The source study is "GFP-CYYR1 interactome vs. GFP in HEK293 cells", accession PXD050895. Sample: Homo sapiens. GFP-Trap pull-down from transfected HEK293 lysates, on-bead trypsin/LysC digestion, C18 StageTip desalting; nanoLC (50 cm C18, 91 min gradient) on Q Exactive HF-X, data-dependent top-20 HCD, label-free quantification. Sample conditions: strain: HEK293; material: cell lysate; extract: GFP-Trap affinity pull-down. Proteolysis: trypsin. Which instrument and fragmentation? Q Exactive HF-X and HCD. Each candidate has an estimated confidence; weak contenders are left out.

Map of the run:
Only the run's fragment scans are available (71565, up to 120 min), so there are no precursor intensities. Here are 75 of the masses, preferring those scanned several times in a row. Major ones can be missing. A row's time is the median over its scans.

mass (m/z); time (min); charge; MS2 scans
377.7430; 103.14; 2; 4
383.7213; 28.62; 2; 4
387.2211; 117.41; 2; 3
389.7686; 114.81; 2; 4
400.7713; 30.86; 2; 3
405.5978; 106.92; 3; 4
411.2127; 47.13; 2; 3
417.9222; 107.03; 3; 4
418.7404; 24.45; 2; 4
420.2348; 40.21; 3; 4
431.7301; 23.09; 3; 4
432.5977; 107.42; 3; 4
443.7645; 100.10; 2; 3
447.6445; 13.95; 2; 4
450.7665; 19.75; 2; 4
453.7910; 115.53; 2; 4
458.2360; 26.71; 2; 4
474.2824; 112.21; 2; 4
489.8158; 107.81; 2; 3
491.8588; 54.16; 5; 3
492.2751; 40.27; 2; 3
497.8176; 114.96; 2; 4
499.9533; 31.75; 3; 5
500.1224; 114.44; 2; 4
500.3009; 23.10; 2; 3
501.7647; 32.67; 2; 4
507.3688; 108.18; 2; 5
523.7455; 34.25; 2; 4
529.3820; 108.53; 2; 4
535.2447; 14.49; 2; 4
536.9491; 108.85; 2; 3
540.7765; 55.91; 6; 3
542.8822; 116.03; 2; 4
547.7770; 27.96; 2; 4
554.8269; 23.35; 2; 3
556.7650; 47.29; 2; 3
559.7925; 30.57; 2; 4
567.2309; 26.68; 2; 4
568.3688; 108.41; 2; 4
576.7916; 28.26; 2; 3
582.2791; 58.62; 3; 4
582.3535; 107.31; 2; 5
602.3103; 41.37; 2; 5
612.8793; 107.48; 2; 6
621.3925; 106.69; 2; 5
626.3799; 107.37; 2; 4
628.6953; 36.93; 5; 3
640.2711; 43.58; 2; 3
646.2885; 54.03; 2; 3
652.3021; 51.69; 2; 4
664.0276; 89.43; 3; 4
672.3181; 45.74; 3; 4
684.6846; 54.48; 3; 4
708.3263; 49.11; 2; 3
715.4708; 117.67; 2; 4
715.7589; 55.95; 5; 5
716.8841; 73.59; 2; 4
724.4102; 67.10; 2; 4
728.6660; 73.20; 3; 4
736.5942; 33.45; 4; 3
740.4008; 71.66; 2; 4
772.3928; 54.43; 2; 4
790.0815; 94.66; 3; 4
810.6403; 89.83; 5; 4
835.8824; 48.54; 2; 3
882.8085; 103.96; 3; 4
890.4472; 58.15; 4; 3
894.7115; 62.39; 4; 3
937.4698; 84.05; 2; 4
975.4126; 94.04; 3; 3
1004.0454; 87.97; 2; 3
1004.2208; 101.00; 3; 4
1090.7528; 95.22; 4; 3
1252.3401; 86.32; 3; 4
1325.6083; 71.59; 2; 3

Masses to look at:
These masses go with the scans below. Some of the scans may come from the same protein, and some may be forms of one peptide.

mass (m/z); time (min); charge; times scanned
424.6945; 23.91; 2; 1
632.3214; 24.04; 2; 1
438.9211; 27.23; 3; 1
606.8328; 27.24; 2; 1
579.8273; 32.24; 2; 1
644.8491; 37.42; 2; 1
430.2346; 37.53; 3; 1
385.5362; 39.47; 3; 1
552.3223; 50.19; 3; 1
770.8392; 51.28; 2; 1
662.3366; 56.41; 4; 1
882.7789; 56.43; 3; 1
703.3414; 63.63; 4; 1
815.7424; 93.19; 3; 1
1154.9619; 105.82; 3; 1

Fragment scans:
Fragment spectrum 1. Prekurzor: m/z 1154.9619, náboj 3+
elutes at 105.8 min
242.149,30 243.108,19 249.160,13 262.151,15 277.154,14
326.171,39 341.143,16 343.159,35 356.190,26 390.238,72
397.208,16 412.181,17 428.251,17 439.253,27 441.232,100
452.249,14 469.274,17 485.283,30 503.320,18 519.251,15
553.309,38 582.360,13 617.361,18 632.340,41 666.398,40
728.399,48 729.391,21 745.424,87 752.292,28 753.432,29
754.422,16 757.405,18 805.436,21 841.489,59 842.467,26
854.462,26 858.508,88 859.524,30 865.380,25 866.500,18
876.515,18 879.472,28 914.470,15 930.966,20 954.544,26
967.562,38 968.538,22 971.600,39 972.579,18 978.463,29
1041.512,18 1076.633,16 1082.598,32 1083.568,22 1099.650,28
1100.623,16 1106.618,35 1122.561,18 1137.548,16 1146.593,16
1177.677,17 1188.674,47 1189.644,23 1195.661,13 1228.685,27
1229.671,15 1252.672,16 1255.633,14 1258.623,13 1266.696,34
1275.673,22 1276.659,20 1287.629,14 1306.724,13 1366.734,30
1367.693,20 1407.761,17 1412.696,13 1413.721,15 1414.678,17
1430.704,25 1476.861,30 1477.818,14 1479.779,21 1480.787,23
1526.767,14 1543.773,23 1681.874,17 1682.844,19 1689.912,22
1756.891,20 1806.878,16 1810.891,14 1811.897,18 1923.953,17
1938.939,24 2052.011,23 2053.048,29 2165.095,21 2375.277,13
Shortlist:
1) IIYLNQLLQEDSLNVADLTSLRAPLDIPIPD	very likely, 90%
Source protein: Proteasome activator complex subunit 2 (PSME2, Q9UL46)
Marked peaks:
ion	m/z
y4	441.232
y8	879.472
y10	1106.618
y12	1306.724
y13	1407.761
y27++	1480.787
b3	390.238
b4	503.320
b5	617.361
b6	745.424
b7	858.508
b8	971.600
b9	1099.650
b10	1228.685
y3-H2O	326.171
y16-NH3	1689.912
b6-NH3	728.399
b7-NH3	841.489
b12-NH3	1413.721
int(LNQ)	356.190
int(APLD)	397.208
int(PLDI)	439.253
int(LNQL)	469.274
int(YLNQ)	519.251

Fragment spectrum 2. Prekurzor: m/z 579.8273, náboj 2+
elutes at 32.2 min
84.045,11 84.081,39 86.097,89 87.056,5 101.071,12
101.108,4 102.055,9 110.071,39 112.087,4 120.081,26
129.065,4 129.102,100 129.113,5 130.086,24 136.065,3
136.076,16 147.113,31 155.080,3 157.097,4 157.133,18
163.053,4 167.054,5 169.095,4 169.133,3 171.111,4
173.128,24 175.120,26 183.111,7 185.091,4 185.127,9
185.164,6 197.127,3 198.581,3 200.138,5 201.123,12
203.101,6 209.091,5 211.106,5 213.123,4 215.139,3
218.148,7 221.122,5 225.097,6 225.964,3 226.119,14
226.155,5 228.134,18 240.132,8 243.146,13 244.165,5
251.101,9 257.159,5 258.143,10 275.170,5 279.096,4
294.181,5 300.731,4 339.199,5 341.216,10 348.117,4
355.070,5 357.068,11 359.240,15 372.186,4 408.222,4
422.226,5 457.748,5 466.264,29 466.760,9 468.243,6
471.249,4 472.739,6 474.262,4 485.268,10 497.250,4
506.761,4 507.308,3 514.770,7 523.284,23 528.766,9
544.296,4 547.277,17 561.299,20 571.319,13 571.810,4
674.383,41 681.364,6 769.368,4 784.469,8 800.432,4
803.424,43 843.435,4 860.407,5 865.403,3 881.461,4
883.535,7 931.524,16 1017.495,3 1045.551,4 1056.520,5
Shortlist:
1) INKELSDLAR	near certain, 99%
Source protein: Ubiquitin-conjugating enzyme E2 D3 (UBE2D3, P61077)
Marked peaks:
ion	m/z
y1	175.120
y3	359.240
y4	474.262
y5	561.299
y6	674.383
y7	803.424
y8	931.524
y8++	466.264
y9	1045.551
y9++	523.284
b2	228.134
b4	485.268
y8-NH3++	457.748
y9-NH3++	514.770
b2-NH3	211.106
b3-NH3	339.199
b4-NH3	468.243
a2	200.138
parent-NH3++	571.319
int(NKE)	372.186
imm E-H2O	84.045
imm K-NH3	84.081
imm L/I	86.097
imm N	87.056
imm K	101.108
imm E	102.055
imm R-NH3	112.087
imm R	129.113

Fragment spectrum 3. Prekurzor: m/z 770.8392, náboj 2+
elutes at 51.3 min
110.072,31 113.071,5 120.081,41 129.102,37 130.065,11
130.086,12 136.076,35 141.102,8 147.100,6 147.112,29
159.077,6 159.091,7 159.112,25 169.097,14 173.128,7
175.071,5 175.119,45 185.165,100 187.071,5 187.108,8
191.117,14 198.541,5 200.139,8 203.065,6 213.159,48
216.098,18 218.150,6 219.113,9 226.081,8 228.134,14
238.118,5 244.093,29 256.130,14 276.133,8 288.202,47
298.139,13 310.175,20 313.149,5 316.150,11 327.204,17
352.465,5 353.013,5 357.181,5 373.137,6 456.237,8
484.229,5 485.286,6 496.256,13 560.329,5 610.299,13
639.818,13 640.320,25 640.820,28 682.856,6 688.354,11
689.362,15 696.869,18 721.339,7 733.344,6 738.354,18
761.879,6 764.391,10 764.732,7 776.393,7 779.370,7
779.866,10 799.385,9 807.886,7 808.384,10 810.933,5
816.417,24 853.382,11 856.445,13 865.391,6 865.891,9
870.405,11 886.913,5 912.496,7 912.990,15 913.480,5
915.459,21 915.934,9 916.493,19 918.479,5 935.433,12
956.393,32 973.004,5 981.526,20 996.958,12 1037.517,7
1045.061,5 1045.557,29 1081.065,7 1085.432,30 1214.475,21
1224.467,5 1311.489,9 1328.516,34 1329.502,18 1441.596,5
Shortlist:
1) VLNEECDQNWYK	near certain, 99%
Source protein: Growth factor receptor-bound protein 2 (GRB2, P62993)
Marked peaks:
ion	m/z
y1	147.112
y2	310.175
y3	496.256
y4	610.299
y5	738.354
y6	853.382
y7	956.393
y8	1085.432
y9	1214.475
y10	1328.516
y11	1441.596
b2	213.159
b3	327.204
y1-H2O	129.102
y1-NH3	130.086
y10-NH3	1311.489
a2	185.165
int(NEE)	373.137
imm Y	136.076
imm W	159.091

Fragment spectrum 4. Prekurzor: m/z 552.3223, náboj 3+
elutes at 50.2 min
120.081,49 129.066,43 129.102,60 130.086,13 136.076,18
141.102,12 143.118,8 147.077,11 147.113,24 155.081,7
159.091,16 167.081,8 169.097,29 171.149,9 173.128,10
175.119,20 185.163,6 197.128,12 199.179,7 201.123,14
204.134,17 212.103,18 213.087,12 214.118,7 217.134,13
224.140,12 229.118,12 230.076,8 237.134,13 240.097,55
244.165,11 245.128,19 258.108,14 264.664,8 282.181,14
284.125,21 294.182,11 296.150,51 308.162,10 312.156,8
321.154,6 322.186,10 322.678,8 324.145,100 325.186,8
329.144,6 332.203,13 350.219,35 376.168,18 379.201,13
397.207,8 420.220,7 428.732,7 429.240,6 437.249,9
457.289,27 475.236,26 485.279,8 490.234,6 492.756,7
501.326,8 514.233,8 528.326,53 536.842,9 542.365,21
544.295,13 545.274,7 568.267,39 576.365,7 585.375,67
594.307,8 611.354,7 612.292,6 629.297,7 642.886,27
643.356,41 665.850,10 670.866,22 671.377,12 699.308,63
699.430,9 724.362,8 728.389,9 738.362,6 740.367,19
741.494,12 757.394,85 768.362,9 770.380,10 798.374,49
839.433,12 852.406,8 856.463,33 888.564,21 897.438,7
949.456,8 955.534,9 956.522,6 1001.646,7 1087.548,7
Shortlist:
1) EQIDPALFAKPLKGK	near certain, 99%
Source protein: Splicing regulator SDE2 (SDE2, Q6IQ49)
Marked peaks:
ion	m/z
y1	147.113
y2	204.134
y5	542.365
y7	741.494
y8	888.564
y9	1001.646
y9++	501.326
y10++	536.842
y11++	585.375
y12++	642.886
y13++	699.430
b2	258.108
y1-H2O	129.102
y1-NH3	130.086
y10-NH3++	528.326
b2-H2O	240.097
b8-NH3	897.438
int(PAL)	282.181
int(DPA)	284.125
int(IDPA)	397.207
imm F	120.081
Probably mixed in: HWPFMVVNDAGRPK [z=3] - y2 244.165, b2 324.145, y4 457.289, b4 568.267, b5 699.308, y7 757.394, b6 798.374, y8 856.463, y9 955.534

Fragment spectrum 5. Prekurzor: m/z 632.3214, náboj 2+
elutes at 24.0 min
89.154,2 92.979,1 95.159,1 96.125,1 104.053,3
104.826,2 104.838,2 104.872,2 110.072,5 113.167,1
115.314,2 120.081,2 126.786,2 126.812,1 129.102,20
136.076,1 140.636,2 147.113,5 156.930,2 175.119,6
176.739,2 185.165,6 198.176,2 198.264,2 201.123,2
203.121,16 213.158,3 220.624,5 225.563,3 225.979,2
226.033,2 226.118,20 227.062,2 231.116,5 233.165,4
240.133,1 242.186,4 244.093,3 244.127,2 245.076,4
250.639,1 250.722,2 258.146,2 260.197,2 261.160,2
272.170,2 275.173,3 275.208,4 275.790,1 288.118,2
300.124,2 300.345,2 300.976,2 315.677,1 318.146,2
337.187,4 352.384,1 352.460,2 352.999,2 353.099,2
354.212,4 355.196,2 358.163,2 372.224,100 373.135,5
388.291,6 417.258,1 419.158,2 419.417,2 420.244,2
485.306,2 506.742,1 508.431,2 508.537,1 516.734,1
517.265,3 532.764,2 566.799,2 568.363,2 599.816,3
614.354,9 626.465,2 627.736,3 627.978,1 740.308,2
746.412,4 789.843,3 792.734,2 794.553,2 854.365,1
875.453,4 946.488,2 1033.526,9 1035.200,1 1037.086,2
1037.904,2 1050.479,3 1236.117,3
Shortlist:
1) MVSAEISENRK	very likely, 90%
Source protein: Splicing regulator SDE2 (SDE2, Q6IQ49)
Marked peaks:
ion	m/z
y1	147.113
y3	417.258
y6	746.412
y7	875.453
y8	946.488
y9	1033.526
y9++	517.265
y10++	566.799
b2	231.116
b3	318.146
y1-H2O	129.102
a2	203.121
imm M	104.053

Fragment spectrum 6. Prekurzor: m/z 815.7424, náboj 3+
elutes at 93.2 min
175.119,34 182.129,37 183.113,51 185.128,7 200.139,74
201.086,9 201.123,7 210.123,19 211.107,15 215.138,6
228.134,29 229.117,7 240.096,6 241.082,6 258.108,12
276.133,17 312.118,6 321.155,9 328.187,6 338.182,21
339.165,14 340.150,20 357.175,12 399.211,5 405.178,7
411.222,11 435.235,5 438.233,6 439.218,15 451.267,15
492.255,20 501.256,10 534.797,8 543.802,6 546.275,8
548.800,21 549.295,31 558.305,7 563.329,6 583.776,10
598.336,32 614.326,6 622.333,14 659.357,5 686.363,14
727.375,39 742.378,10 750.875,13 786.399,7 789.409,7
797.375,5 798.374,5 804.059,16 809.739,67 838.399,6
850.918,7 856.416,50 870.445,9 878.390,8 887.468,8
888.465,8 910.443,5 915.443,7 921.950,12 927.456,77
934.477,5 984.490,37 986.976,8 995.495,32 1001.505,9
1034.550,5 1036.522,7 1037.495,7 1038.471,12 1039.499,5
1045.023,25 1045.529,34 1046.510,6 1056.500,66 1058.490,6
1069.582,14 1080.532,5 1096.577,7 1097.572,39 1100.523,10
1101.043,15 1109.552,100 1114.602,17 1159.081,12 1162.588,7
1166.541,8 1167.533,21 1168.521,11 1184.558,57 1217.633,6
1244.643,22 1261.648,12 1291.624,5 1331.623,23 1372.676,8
Shortlist:
1) QVEVFRQNLFQEAEEFLYR	near certain, 99%
Source protein: Proteasome activator complex subunit 2 (PSME2, Q9UL46)
Marked peaks:
ion	m/z
y1	175.119
y2	338.182
y3	451.267
y4	598.336
y5	727.375
y6	856.416
y7	927.456
y8	1056.500
y9	1184.558
y10	1331.623
y14++	921.950
y15++	995.495
y16++	1045.023
y17++	1109.552
y18++	1159.081
b2	228.134
b3	357.175
b7	887.468
b8	1001.505
b8++	501.256
b9	1114.602
b10	1261.648
y2-NH3	321.155
y6-H2O	838.399
y7-NH3	910.443
y8-H2O	1038.471
y9-H2O	1166.541
y9-NH3	1167.533
y9-H2O++	583.776
y15-NH3++	986.976
y16-NH3++	1036.522
y17-H2O++	1100.523
y17-NH3++	1101.043
b2-H2O	210.123
b2-NH3	211.107
b3-H2O	339.165
b3-NH3	340.150
b4-H2O	438.233
b4-NH3	439.218
b6-NH3	742.378
b7-NH3	870.445
b7-H2O++	435.235
b8-NH3	984.490
b8-H2O++	492.255
b9-H2O	1096.577
b9-NH3	1097.572
b9-H2O++	548.800
b9-NH3++	549.295
b10-NH3	1244.643
b10-H2O++	622.333
b11-NH3	1372.676
b11-H2O++	686.363
b12-H2O++	750.875
b13-H2O++	786.399
b14-H2O++	850.918
b15-H2O++	915.443
b17-H2O++	1045.529
a2	200.139
parent-H2O+++	809.739
int(EA)	201.086
int(VE-CO)	201.123
int(VE)	229.117
int(QE-H2O)	240.096
int(QE)	258.108
int(FQ)	276.133
int(VEV)	328.187
int(RQN)	399.211
int(FQE)	405.178
int(FRQN)	546.275
b7 iso1	888.465

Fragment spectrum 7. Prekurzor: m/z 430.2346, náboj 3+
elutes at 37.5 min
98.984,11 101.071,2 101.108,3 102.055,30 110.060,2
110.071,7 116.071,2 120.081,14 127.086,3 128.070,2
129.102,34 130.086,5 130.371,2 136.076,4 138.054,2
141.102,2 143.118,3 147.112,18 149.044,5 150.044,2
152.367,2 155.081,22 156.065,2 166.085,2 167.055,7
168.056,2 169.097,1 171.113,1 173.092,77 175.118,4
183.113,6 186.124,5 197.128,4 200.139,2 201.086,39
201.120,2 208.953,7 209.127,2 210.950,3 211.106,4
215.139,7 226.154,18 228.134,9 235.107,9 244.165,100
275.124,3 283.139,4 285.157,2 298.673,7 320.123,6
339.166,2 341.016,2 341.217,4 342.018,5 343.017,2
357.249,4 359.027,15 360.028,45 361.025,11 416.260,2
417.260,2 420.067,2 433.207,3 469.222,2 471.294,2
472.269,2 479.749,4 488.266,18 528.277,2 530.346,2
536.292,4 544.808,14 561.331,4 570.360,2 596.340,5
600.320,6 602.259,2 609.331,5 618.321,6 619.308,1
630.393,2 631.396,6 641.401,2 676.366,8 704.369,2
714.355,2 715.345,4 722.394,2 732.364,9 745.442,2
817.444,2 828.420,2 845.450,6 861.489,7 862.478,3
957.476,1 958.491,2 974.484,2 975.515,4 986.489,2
Shortlist:
1) AELNGKDGFIPK	near certain, 99%
Source protein: Growth factor receptor-bound protein 2 (GRB2, P62993)
Marked peaks:
ion	m/z
y1	147.112
y2	244.165
y3	357.249
y6	676.366
y8	861.489
y9	975.515
y9++	488.266
y10++	544.808
y11++	609.331
b2	201.086
y1-H2O	129.102
y1-NH3	130.086
y2-H2O	226.154
y9-NH3	958.491
y9-NH3++	479.749
y10-NH3++	536.292
y11-H2O++	600.320
a2	173.092
int(GK)	186.124
int(LN-CO)	200.139
int(LN)	228.134
int(LNG)	285.157
int(DGF)	320.123
int(DGFI)	433.207
imm K	101.108
imm E	102.055
imm F	120.081

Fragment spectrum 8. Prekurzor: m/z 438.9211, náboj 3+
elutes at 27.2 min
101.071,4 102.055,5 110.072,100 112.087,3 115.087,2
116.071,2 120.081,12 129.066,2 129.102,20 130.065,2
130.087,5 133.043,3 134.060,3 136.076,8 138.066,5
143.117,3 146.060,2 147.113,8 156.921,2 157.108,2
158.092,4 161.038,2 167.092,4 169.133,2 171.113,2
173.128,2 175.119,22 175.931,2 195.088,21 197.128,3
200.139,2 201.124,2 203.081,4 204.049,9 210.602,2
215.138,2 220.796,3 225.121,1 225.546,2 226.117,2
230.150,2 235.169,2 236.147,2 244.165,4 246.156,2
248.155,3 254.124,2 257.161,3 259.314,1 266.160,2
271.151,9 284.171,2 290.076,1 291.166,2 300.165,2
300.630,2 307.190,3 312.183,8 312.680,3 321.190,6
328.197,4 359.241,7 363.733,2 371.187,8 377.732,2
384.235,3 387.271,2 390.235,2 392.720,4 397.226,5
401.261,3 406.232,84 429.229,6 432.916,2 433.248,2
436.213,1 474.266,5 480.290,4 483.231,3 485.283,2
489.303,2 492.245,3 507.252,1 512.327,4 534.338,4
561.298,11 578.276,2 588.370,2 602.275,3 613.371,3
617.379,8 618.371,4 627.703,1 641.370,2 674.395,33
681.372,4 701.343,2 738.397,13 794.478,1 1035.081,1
Compared with scan 2, the neutral mass is about 156.10 Da heavier. Shared peaks include that scan's y1, y3, y4 and y5. Moved by the same mass: scan 2's b2 to 384.235 (b3 here), b4 to 641.370 (b5 here).
Shortlist:
1) RINKELSDLAR	very likely, 95%
Source protein: Ubiquitin-conjugating enzyme E2 D3 (UBE2D3, P61077)
Marked peaks:
ion	m/z
y1	175.119
y2	246.156
y3	359.241
y4	474.266
y5	561.298
b3	384.235
b4	512.327
b5	641.370
b5++	321.190
b6++	377.732
y1-H2O	157.108
y1-NH3	158.092
b4-NH3++	248.155
b5-H2O++	312.183
b5-NH3++	312.680
parent-H2O+++	432.916
parent-NH3+++	433.248
imm E	102.055
imm R-NH3	112.087
Probably mixed in: HGM(+15.99)FLVR [z=2] - b2 195.088, y3 387.271, y4 534.338, b5 602.275, y5 681.372, b6 701.343, y6 738.397

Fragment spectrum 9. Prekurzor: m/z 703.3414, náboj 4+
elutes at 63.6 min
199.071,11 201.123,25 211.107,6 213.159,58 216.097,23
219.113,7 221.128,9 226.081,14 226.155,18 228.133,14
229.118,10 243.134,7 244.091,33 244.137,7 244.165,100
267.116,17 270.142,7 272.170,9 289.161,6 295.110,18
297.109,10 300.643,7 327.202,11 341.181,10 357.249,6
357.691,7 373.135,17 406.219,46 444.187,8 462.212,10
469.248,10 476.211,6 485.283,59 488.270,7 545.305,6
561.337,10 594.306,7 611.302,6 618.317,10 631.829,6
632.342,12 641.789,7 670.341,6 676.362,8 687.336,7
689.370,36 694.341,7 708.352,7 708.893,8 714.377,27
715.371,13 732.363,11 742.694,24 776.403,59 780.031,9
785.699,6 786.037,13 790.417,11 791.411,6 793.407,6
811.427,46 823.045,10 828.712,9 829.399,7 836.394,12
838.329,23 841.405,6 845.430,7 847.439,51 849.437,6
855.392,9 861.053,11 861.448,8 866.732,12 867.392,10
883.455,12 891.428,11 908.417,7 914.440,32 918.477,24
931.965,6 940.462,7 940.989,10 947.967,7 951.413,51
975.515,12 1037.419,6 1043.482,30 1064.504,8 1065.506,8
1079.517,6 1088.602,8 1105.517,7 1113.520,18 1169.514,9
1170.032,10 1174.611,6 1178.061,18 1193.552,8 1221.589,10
Compared with scan 7, this peptide measures about 1521.65 Da heavier. The peaks in common include that scan's y2, y3, y6, y9 and y9++.
Shortlist:
1) VLNEECDQNWYKAELNGKDGFIPK	near certain, 99%
Source protein: Growth factor receptor-bound protein 2 (GRB2, P62993)
Marked peaks:
ion	m/z
y2	244.165
y3	357.249
y5	561.337
y6	676.362
y9	975.515
y9++	488.270
y10	1088.602
y13++	708.893
y14++	790.417
y15++	883.455
y18+++	708.352
y19++	1113.520
y19+++	742.694
y20++	1178.061
y20+++	785.699
y21+++	828.712
y22+++	866.732
b2	213.159
b3	327.202
y2-H2O	226.155
y16-NH3++	931.965
int(NEE)	373.135
y20+++ iso1	786.037

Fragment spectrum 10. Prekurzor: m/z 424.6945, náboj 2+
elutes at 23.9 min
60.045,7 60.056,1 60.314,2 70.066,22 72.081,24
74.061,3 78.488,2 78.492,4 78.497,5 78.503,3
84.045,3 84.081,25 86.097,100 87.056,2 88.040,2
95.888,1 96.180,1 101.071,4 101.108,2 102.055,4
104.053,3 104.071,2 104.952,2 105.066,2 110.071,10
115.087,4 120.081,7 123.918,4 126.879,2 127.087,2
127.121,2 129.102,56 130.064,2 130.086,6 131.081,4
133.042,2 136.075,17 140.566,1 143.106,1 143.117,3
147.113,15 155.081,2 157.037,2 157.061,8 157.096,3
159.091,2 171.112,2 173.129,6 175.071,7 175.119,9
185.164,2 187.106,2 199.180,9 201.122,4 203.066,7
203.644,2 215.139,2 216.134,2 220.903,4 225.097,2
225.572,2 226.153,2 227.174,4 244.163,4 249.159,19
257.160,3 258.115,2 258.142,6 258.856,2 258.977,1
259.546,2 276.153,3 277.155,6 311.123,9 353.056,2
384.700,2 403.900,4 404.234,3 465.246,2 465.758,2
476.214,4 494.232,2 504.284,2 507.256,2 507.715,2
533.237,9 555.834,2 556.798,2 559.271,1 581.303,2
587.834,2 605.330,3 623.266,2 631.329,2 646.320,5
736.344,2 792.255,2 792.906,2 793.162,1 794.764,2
Shortlist:
1) SDLGPCEK	near certain, 99%
Source protein: Luc7-like protein 3 (LUC7L3, O95232)
Marked peaks:
ion	m/z
y1	147.113
y2	276.153
y4	476.214
y5	533.237
y6	646.320
b2	203.066
y1-H2O	129.102
y1-NH3	130.086
y2-H2O	258.142
y5-H2O++	258.115
a1	60.045
a2	175.071
imm P	70.066
imm E-H2O	84.045
imm K-NH3	84.081
imm L/I	86.097
imm D	88.040
imm K	101.108
imm E	102.055

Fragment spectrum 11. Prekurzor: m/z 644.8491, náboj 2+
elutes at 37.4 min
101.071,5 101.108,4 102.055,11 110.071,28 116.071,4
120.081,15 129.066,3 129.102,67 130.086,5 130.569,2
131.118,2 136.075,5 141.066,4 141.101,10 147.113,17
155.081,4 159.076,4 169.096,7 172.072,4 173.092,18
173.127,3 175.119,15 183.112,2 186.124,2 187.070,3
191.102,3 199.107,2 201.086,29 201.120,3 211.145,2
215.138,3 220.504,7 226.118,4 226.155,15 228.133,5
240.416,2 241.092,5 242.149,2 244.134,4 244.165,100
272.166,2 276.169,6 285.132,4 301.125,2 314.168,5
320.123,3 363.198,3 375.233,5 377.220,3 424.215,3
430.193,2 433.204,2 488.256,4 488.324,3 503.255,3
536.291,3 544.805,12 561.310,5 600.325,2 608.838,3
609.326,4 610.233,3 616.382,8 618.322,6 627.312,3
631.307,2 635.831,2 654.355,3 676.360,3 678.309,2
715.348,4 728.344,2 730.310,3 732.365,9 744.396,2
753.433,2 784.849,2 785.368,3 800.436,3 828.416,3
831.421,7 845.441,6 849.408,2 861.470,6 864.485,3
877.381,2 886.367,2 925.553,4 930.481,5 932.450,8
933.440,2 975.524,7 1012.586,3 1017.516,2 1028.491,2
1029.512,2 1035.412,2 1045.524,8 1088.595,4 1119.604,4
The same neutral mass as scan 7, at another charge and at about the same time. The peaks in common include that scan's y1, y2, y6, y8, y9, y9++, y10++ and y11++.
Shortlist:
1) AELNGKDGFIPK	near certain, 99%
Source protein: Growth factor receptor-bound protein 2 (GRB2, P62993)
Marked peaks:
ion	m/z
y1	147.113
y2	244.165
y6	676.360
y8	861.470
y9	975.524
y9++	488.256
y10	1088.595
y10++	544.805
y11++	609.326
b2	201.086
b3	314.168
b7	728.344
b8	785.368
b9	932.450
b10	1045.524
y1-H2O	129.102
y1-NH3	130.086
y2-H2O	226.155
y10-NH3++	536.291
y11-H2O++	600.325
b10-NH3	1028.491
a2	173.092
parent-H2O++	635.831
int(DGF)	320.123
int(DGFI)	433.204
imm K	101.108
imm E	102.055
imm F	120.081
Probably mixed in: ADKDYHFKVDNDENEHQLSLR [z=4] - y1 175.119, b2 187.070, y3 375.233, b4 430.193, b6 730.310, y6 753.433, b7 877.381

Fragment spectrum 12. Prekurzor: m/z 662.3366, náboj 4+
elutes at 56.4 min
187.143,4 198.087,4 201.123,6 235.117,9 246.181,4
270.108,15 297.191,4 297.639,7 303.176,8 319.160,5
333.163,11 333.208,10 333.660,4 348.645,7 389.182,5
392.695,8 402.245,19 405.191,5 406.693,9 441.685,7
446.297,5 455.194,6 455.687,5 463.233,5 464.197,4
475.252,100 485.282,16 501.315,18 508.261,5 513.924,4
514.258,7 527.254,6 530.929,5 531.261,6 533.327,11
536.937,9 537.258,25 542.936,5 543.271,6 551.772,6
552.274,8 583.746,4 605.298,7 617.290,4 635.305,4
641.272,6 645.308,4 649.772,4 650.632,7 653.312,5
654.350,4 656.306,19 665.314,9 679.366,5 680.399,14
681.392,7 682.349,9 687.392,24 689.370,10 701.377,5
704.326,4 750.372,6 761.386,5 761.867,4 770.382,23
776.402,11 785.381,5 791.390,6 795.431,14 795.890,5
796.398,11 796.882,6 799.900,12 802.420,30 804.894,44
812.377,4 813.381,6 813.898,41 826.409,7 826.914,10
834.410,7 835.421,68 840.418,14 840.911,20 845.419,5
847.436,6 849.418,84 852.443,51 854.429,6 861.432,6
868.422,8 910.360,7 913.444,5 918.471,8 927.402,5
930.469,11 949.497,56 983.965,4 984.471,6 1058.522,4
Shortlist:
1) QRHDGAFLIRESESAPGDFSLSVK	near certain, 99%
Source protein: Growth factor receptor-bound protein 2 (GRB2, P62993)
Marked peaks:
ion	m/z
y2	246.181
y3	333.208
y4	446.297
y5	533.327
y6	680.399
y7	795.431
y8	852.443
y9	949.497
y9++	475.252
y15++	804.894
y15+++	536.937
y16++	861.432
b4	537.258
b5++	297.639
b6	665.314
b6++	333.163
b7	812.377
b7++	406.693
b8++	463.233
b13++	770.382
b13+++	513.924
b14++	813.898
b14+++	542.936
b15++	849.418
b18++	983.965
b18+++	656.306
y8-NH3	835.421
y13-H2O++	653.312
y15-H2O++	795.890
b13-H2O++	761.386
b13-NH3++	761.867
b15-H2O++	840.418
b15-NH3++	840.911
int(SL)	201.123
int(PGD)	270.108
int(PGDFSL)	617.290
b13+++ iso1	514.258
b14+++ iso1	543.271
b18++ iso1	984.471

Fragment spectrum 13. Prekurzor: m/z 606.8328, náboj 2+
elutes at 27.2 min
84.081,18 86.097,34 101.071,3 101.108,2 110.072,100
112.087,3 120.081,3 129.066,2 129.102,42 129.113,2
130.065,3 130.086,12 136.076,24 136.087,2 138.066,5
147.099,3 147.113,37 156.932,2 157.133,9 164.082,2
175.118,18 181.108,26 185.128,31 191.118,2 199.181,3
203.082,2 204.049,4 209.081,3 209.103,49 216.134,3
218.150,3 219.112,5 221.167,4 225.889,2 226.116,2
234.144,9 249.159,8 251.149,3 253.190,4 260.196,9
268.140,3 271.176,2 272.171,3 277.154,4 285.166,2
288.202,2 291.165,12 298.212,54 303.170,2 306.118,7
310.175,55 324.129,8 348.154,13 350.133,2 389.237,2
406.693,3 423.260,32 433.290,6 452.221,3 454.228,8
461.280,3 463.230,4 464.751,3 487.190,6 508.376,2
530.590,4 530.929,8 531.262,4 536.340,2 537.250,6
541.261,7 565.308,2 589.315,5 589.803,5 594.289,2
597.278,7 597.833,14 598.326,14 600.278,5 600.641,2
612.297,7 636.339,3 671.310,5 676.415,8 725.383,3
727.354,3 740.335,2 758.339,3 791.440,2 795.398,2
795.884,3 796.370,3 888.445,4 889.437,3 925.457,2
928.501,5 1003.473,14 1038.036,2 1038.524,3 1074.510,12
Relative to scan 12, this peptide measures about 1433.67 Da lighter. Recurring here: that scan's b4, b7++ and b8++.
Shortlist:
1) QRHDGAFLIR	near certain, 99%
Source protein: Growth factor receptor-bound protein 2 (GRB2, P62993)
Marked peaks:
ion	m/z
y1	175.118
y2	288.202
y6	676.415
y7	791.440
y8	928.501
y8++	464.751
b2	285.166
b4	537.250
b7++	406.693
b8	925.457
b8++	463.230
y2-NH3	271.176
b2-NH3	268.140
b8-H2O++	454.228
a1	101.071
parent-H2O++	597.833
parent-NH3++	598.326
imm L/I	86.097
imm H	110.072
imm R-NH3	112.087
imm F	120.081
imm R	129.113
Probably mixed in: HADYIASYGSK [z=2] - y1 147.113, b2 209.103, y2 234.144, y3 291.165, b3 324.129, b4 487.190, y5 541.261, b5 600.278, y6 612.297, b6 671.310, y7 725.383, b7 758.339, y8 888.445, y9 1003.473, y10 1074.510

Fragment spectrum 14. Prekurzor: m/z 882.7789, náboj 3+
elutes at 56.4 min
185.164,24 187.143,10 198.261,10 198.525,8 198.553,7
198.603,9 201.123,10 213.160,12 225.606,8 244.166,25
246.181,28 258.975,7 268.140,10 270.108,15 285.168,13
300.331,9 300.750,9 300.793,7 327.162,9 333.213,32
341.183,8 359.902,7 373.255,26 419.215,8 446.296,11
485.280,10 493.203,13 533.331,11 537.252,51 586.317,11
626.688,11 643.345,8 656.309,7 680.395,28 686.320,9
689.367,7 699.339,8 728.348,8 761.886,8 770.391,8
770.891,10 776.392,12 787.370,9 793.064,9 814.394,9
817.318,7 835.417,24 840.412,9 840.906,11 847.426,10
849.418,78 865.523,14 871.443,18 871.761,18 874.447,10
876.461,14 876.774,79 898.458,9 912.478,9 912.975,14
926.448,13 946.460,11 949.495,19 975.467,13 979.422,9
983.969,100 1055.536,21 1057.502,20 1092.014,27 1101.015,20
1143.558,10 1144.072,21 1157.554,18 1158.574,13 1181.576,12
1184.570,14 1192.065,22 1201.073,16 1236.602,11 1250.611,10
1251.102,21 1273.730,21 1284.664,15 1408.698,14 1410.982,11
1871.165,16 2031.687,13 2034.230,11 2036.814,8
Same neutral mass as scan 12, in a different charge state and at about the same time. Recurring here: scan 12's b15++, b18++, y2, y3, y4, y5, y6 and y9.
Shortlist:
1) QRHDGAFLIRESESAPGDFSLSVK	near certain, 99%
Source protein: Growth factor receptor-bound protein 2 (GRB2, P62993)
Marked peaks:
ion	m/z
y2	246.181
y3	333.213
y4	446.296
y5	533.331
y6	680.395
y9	949.495
y12	1236.602
y20++	1055.536
y22++	1181.576
b2	285.168
b4	537.252
b13++	770.391
b15++	849.418
b17++	926.448
b18++	983.969
b19++	1057.502
b20++	1101.015
b21++	1157.554
b22++	1201.073
b23++	1250.611
y8-NH3	835.417
b2-NH3	268.140
b15-H2O++	840.412
b15-NH3++	840.906
b18-NH3++	975.467
b20-H2O++	1092.014
b22-H2O++	1192.065
parent-H2O+++	876.774
int(SL)	201.123
int(PGD)	270.108
b13++ iso1	770.891
b23++ iso1	1251.102

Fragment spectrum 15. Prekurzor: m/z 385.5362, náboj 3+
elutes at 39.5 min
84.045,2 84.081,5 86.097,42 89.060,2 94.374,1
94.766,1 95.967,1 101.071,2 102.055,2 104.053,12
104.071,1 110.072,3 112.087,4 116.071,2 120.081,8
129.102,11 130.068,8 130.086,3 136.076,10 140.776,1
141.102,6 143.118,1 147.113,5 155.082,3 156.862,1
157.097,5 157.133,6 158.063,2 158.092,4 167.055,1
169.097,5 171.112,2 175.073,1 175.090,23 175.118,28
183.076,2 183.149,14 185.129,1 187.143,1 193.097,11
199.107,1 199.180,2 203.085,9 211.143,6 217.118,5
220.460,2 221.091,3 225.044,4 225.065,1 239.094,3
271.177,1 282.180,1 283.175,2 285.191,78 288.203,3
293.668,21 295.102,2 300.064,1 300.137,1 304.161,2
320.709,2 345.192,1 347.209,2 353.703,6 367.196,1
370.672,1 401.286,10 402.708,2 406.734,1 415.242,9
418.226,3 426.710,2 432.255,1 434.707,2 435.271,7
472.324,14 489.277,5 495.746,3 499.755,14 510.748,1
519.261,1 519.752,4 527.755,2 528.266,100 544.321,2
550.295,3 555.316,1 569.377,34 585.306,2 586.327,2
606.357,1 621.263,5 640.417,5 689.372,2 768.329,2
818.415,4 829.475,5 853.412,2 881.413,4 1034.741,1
Shortlist:
1) VGYERDFLR	near certain, 99%
Source protein: Luc7-like protein 3 (LUC7L3, O95232)
Marked peaks:
ion	m/z
y1	175.118
y2	288.203
y3	435.271
y4	550.295
y5++	353.703
y6++	418.226
y7++	499.755
y8++	528.266
b2	157.097
y1-NH3	158.092
y2-NH3	271.177
y5-NH3	689.372
y5-NH3++	345.192
y6-NH3	818.415
y8-H2O++	519.261
y8-NH3++	519.752
a2	129.102
imm E-H2O	84.045
imm L/I	86.097
imm E	102.055
imm R-NH3	112.087
imm F	120.081
imm Y	136.076

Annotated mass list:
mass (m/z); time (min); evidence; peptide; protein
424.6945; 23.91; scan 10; SDLGPCEK; LUC7L3
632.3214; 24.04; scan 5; MVSAEISENRK; SDE2
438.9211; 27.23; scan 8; RINKELSDLAR; UBE2D3
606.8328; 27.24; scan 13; QRHDGAFLIR; GRB2
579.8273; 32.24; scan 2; INKELSDLAR; UBE2D3
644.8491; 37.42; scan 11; AELNGKDGFIPK; GRB2
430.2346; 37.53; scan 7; AELNGKDGFIPK; GRB2
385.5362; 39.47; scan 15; VGYERDFLR; LUC7L3
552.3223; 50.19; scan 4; EQIDPALFAKPLKGK; SDE2
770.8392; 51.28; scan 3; VLNEECDQNWYK; GRB2
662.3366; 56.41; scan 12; QRHDGAFLIRESESAPGDFSLSVK; GRB2
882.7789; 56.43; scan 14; QRHDGAFLIRESESAPGDFSLSVK; GRB2
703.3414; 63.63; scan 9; VLNEECDQNWYKAELNGKDGFIPK; GRB2
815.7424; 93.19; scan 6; QVEVFRQNLFQEAEEFLYR; PSME2
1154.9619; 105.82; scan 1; IIYLNQLLQEDSLNVADLTSLRAPLDIPIPD; PSME2

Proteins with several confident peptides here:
- Scans 1 and 6: 2 peptides of Proteasome activator complex subunit 2 (PSME2, Q9UL46). These scans cover residues 16-34 and 40-70 of its 239 residues.
- Scans 2 and 8: 2 peptides of Ubiquitin-conjugating enzyme E2 D3 (UBE2D3, P61077). These scans cover residues 5-15 of its 147 residues.
- Scans 3, 7, 9, 11, 12, 13 and 14: 5 peptides of Growth factor receptor-bound protein 2 (GRB2, P62993). These scans cover residues 27-50 and 77-100 of its 217 residues.
- Scans 4 and 5: 2 peptides of Splicing regulator SDE2 (SDE2, Q6IQ49). These scans cover residues 182-192 and 435-449 of its 451 residues.
- Scans 10 and 15: 2 peptides of Luc7-like protein 3 (LUC7L3, O95232). These scans cover residues 53-60 and 79-87 of its 432 residues.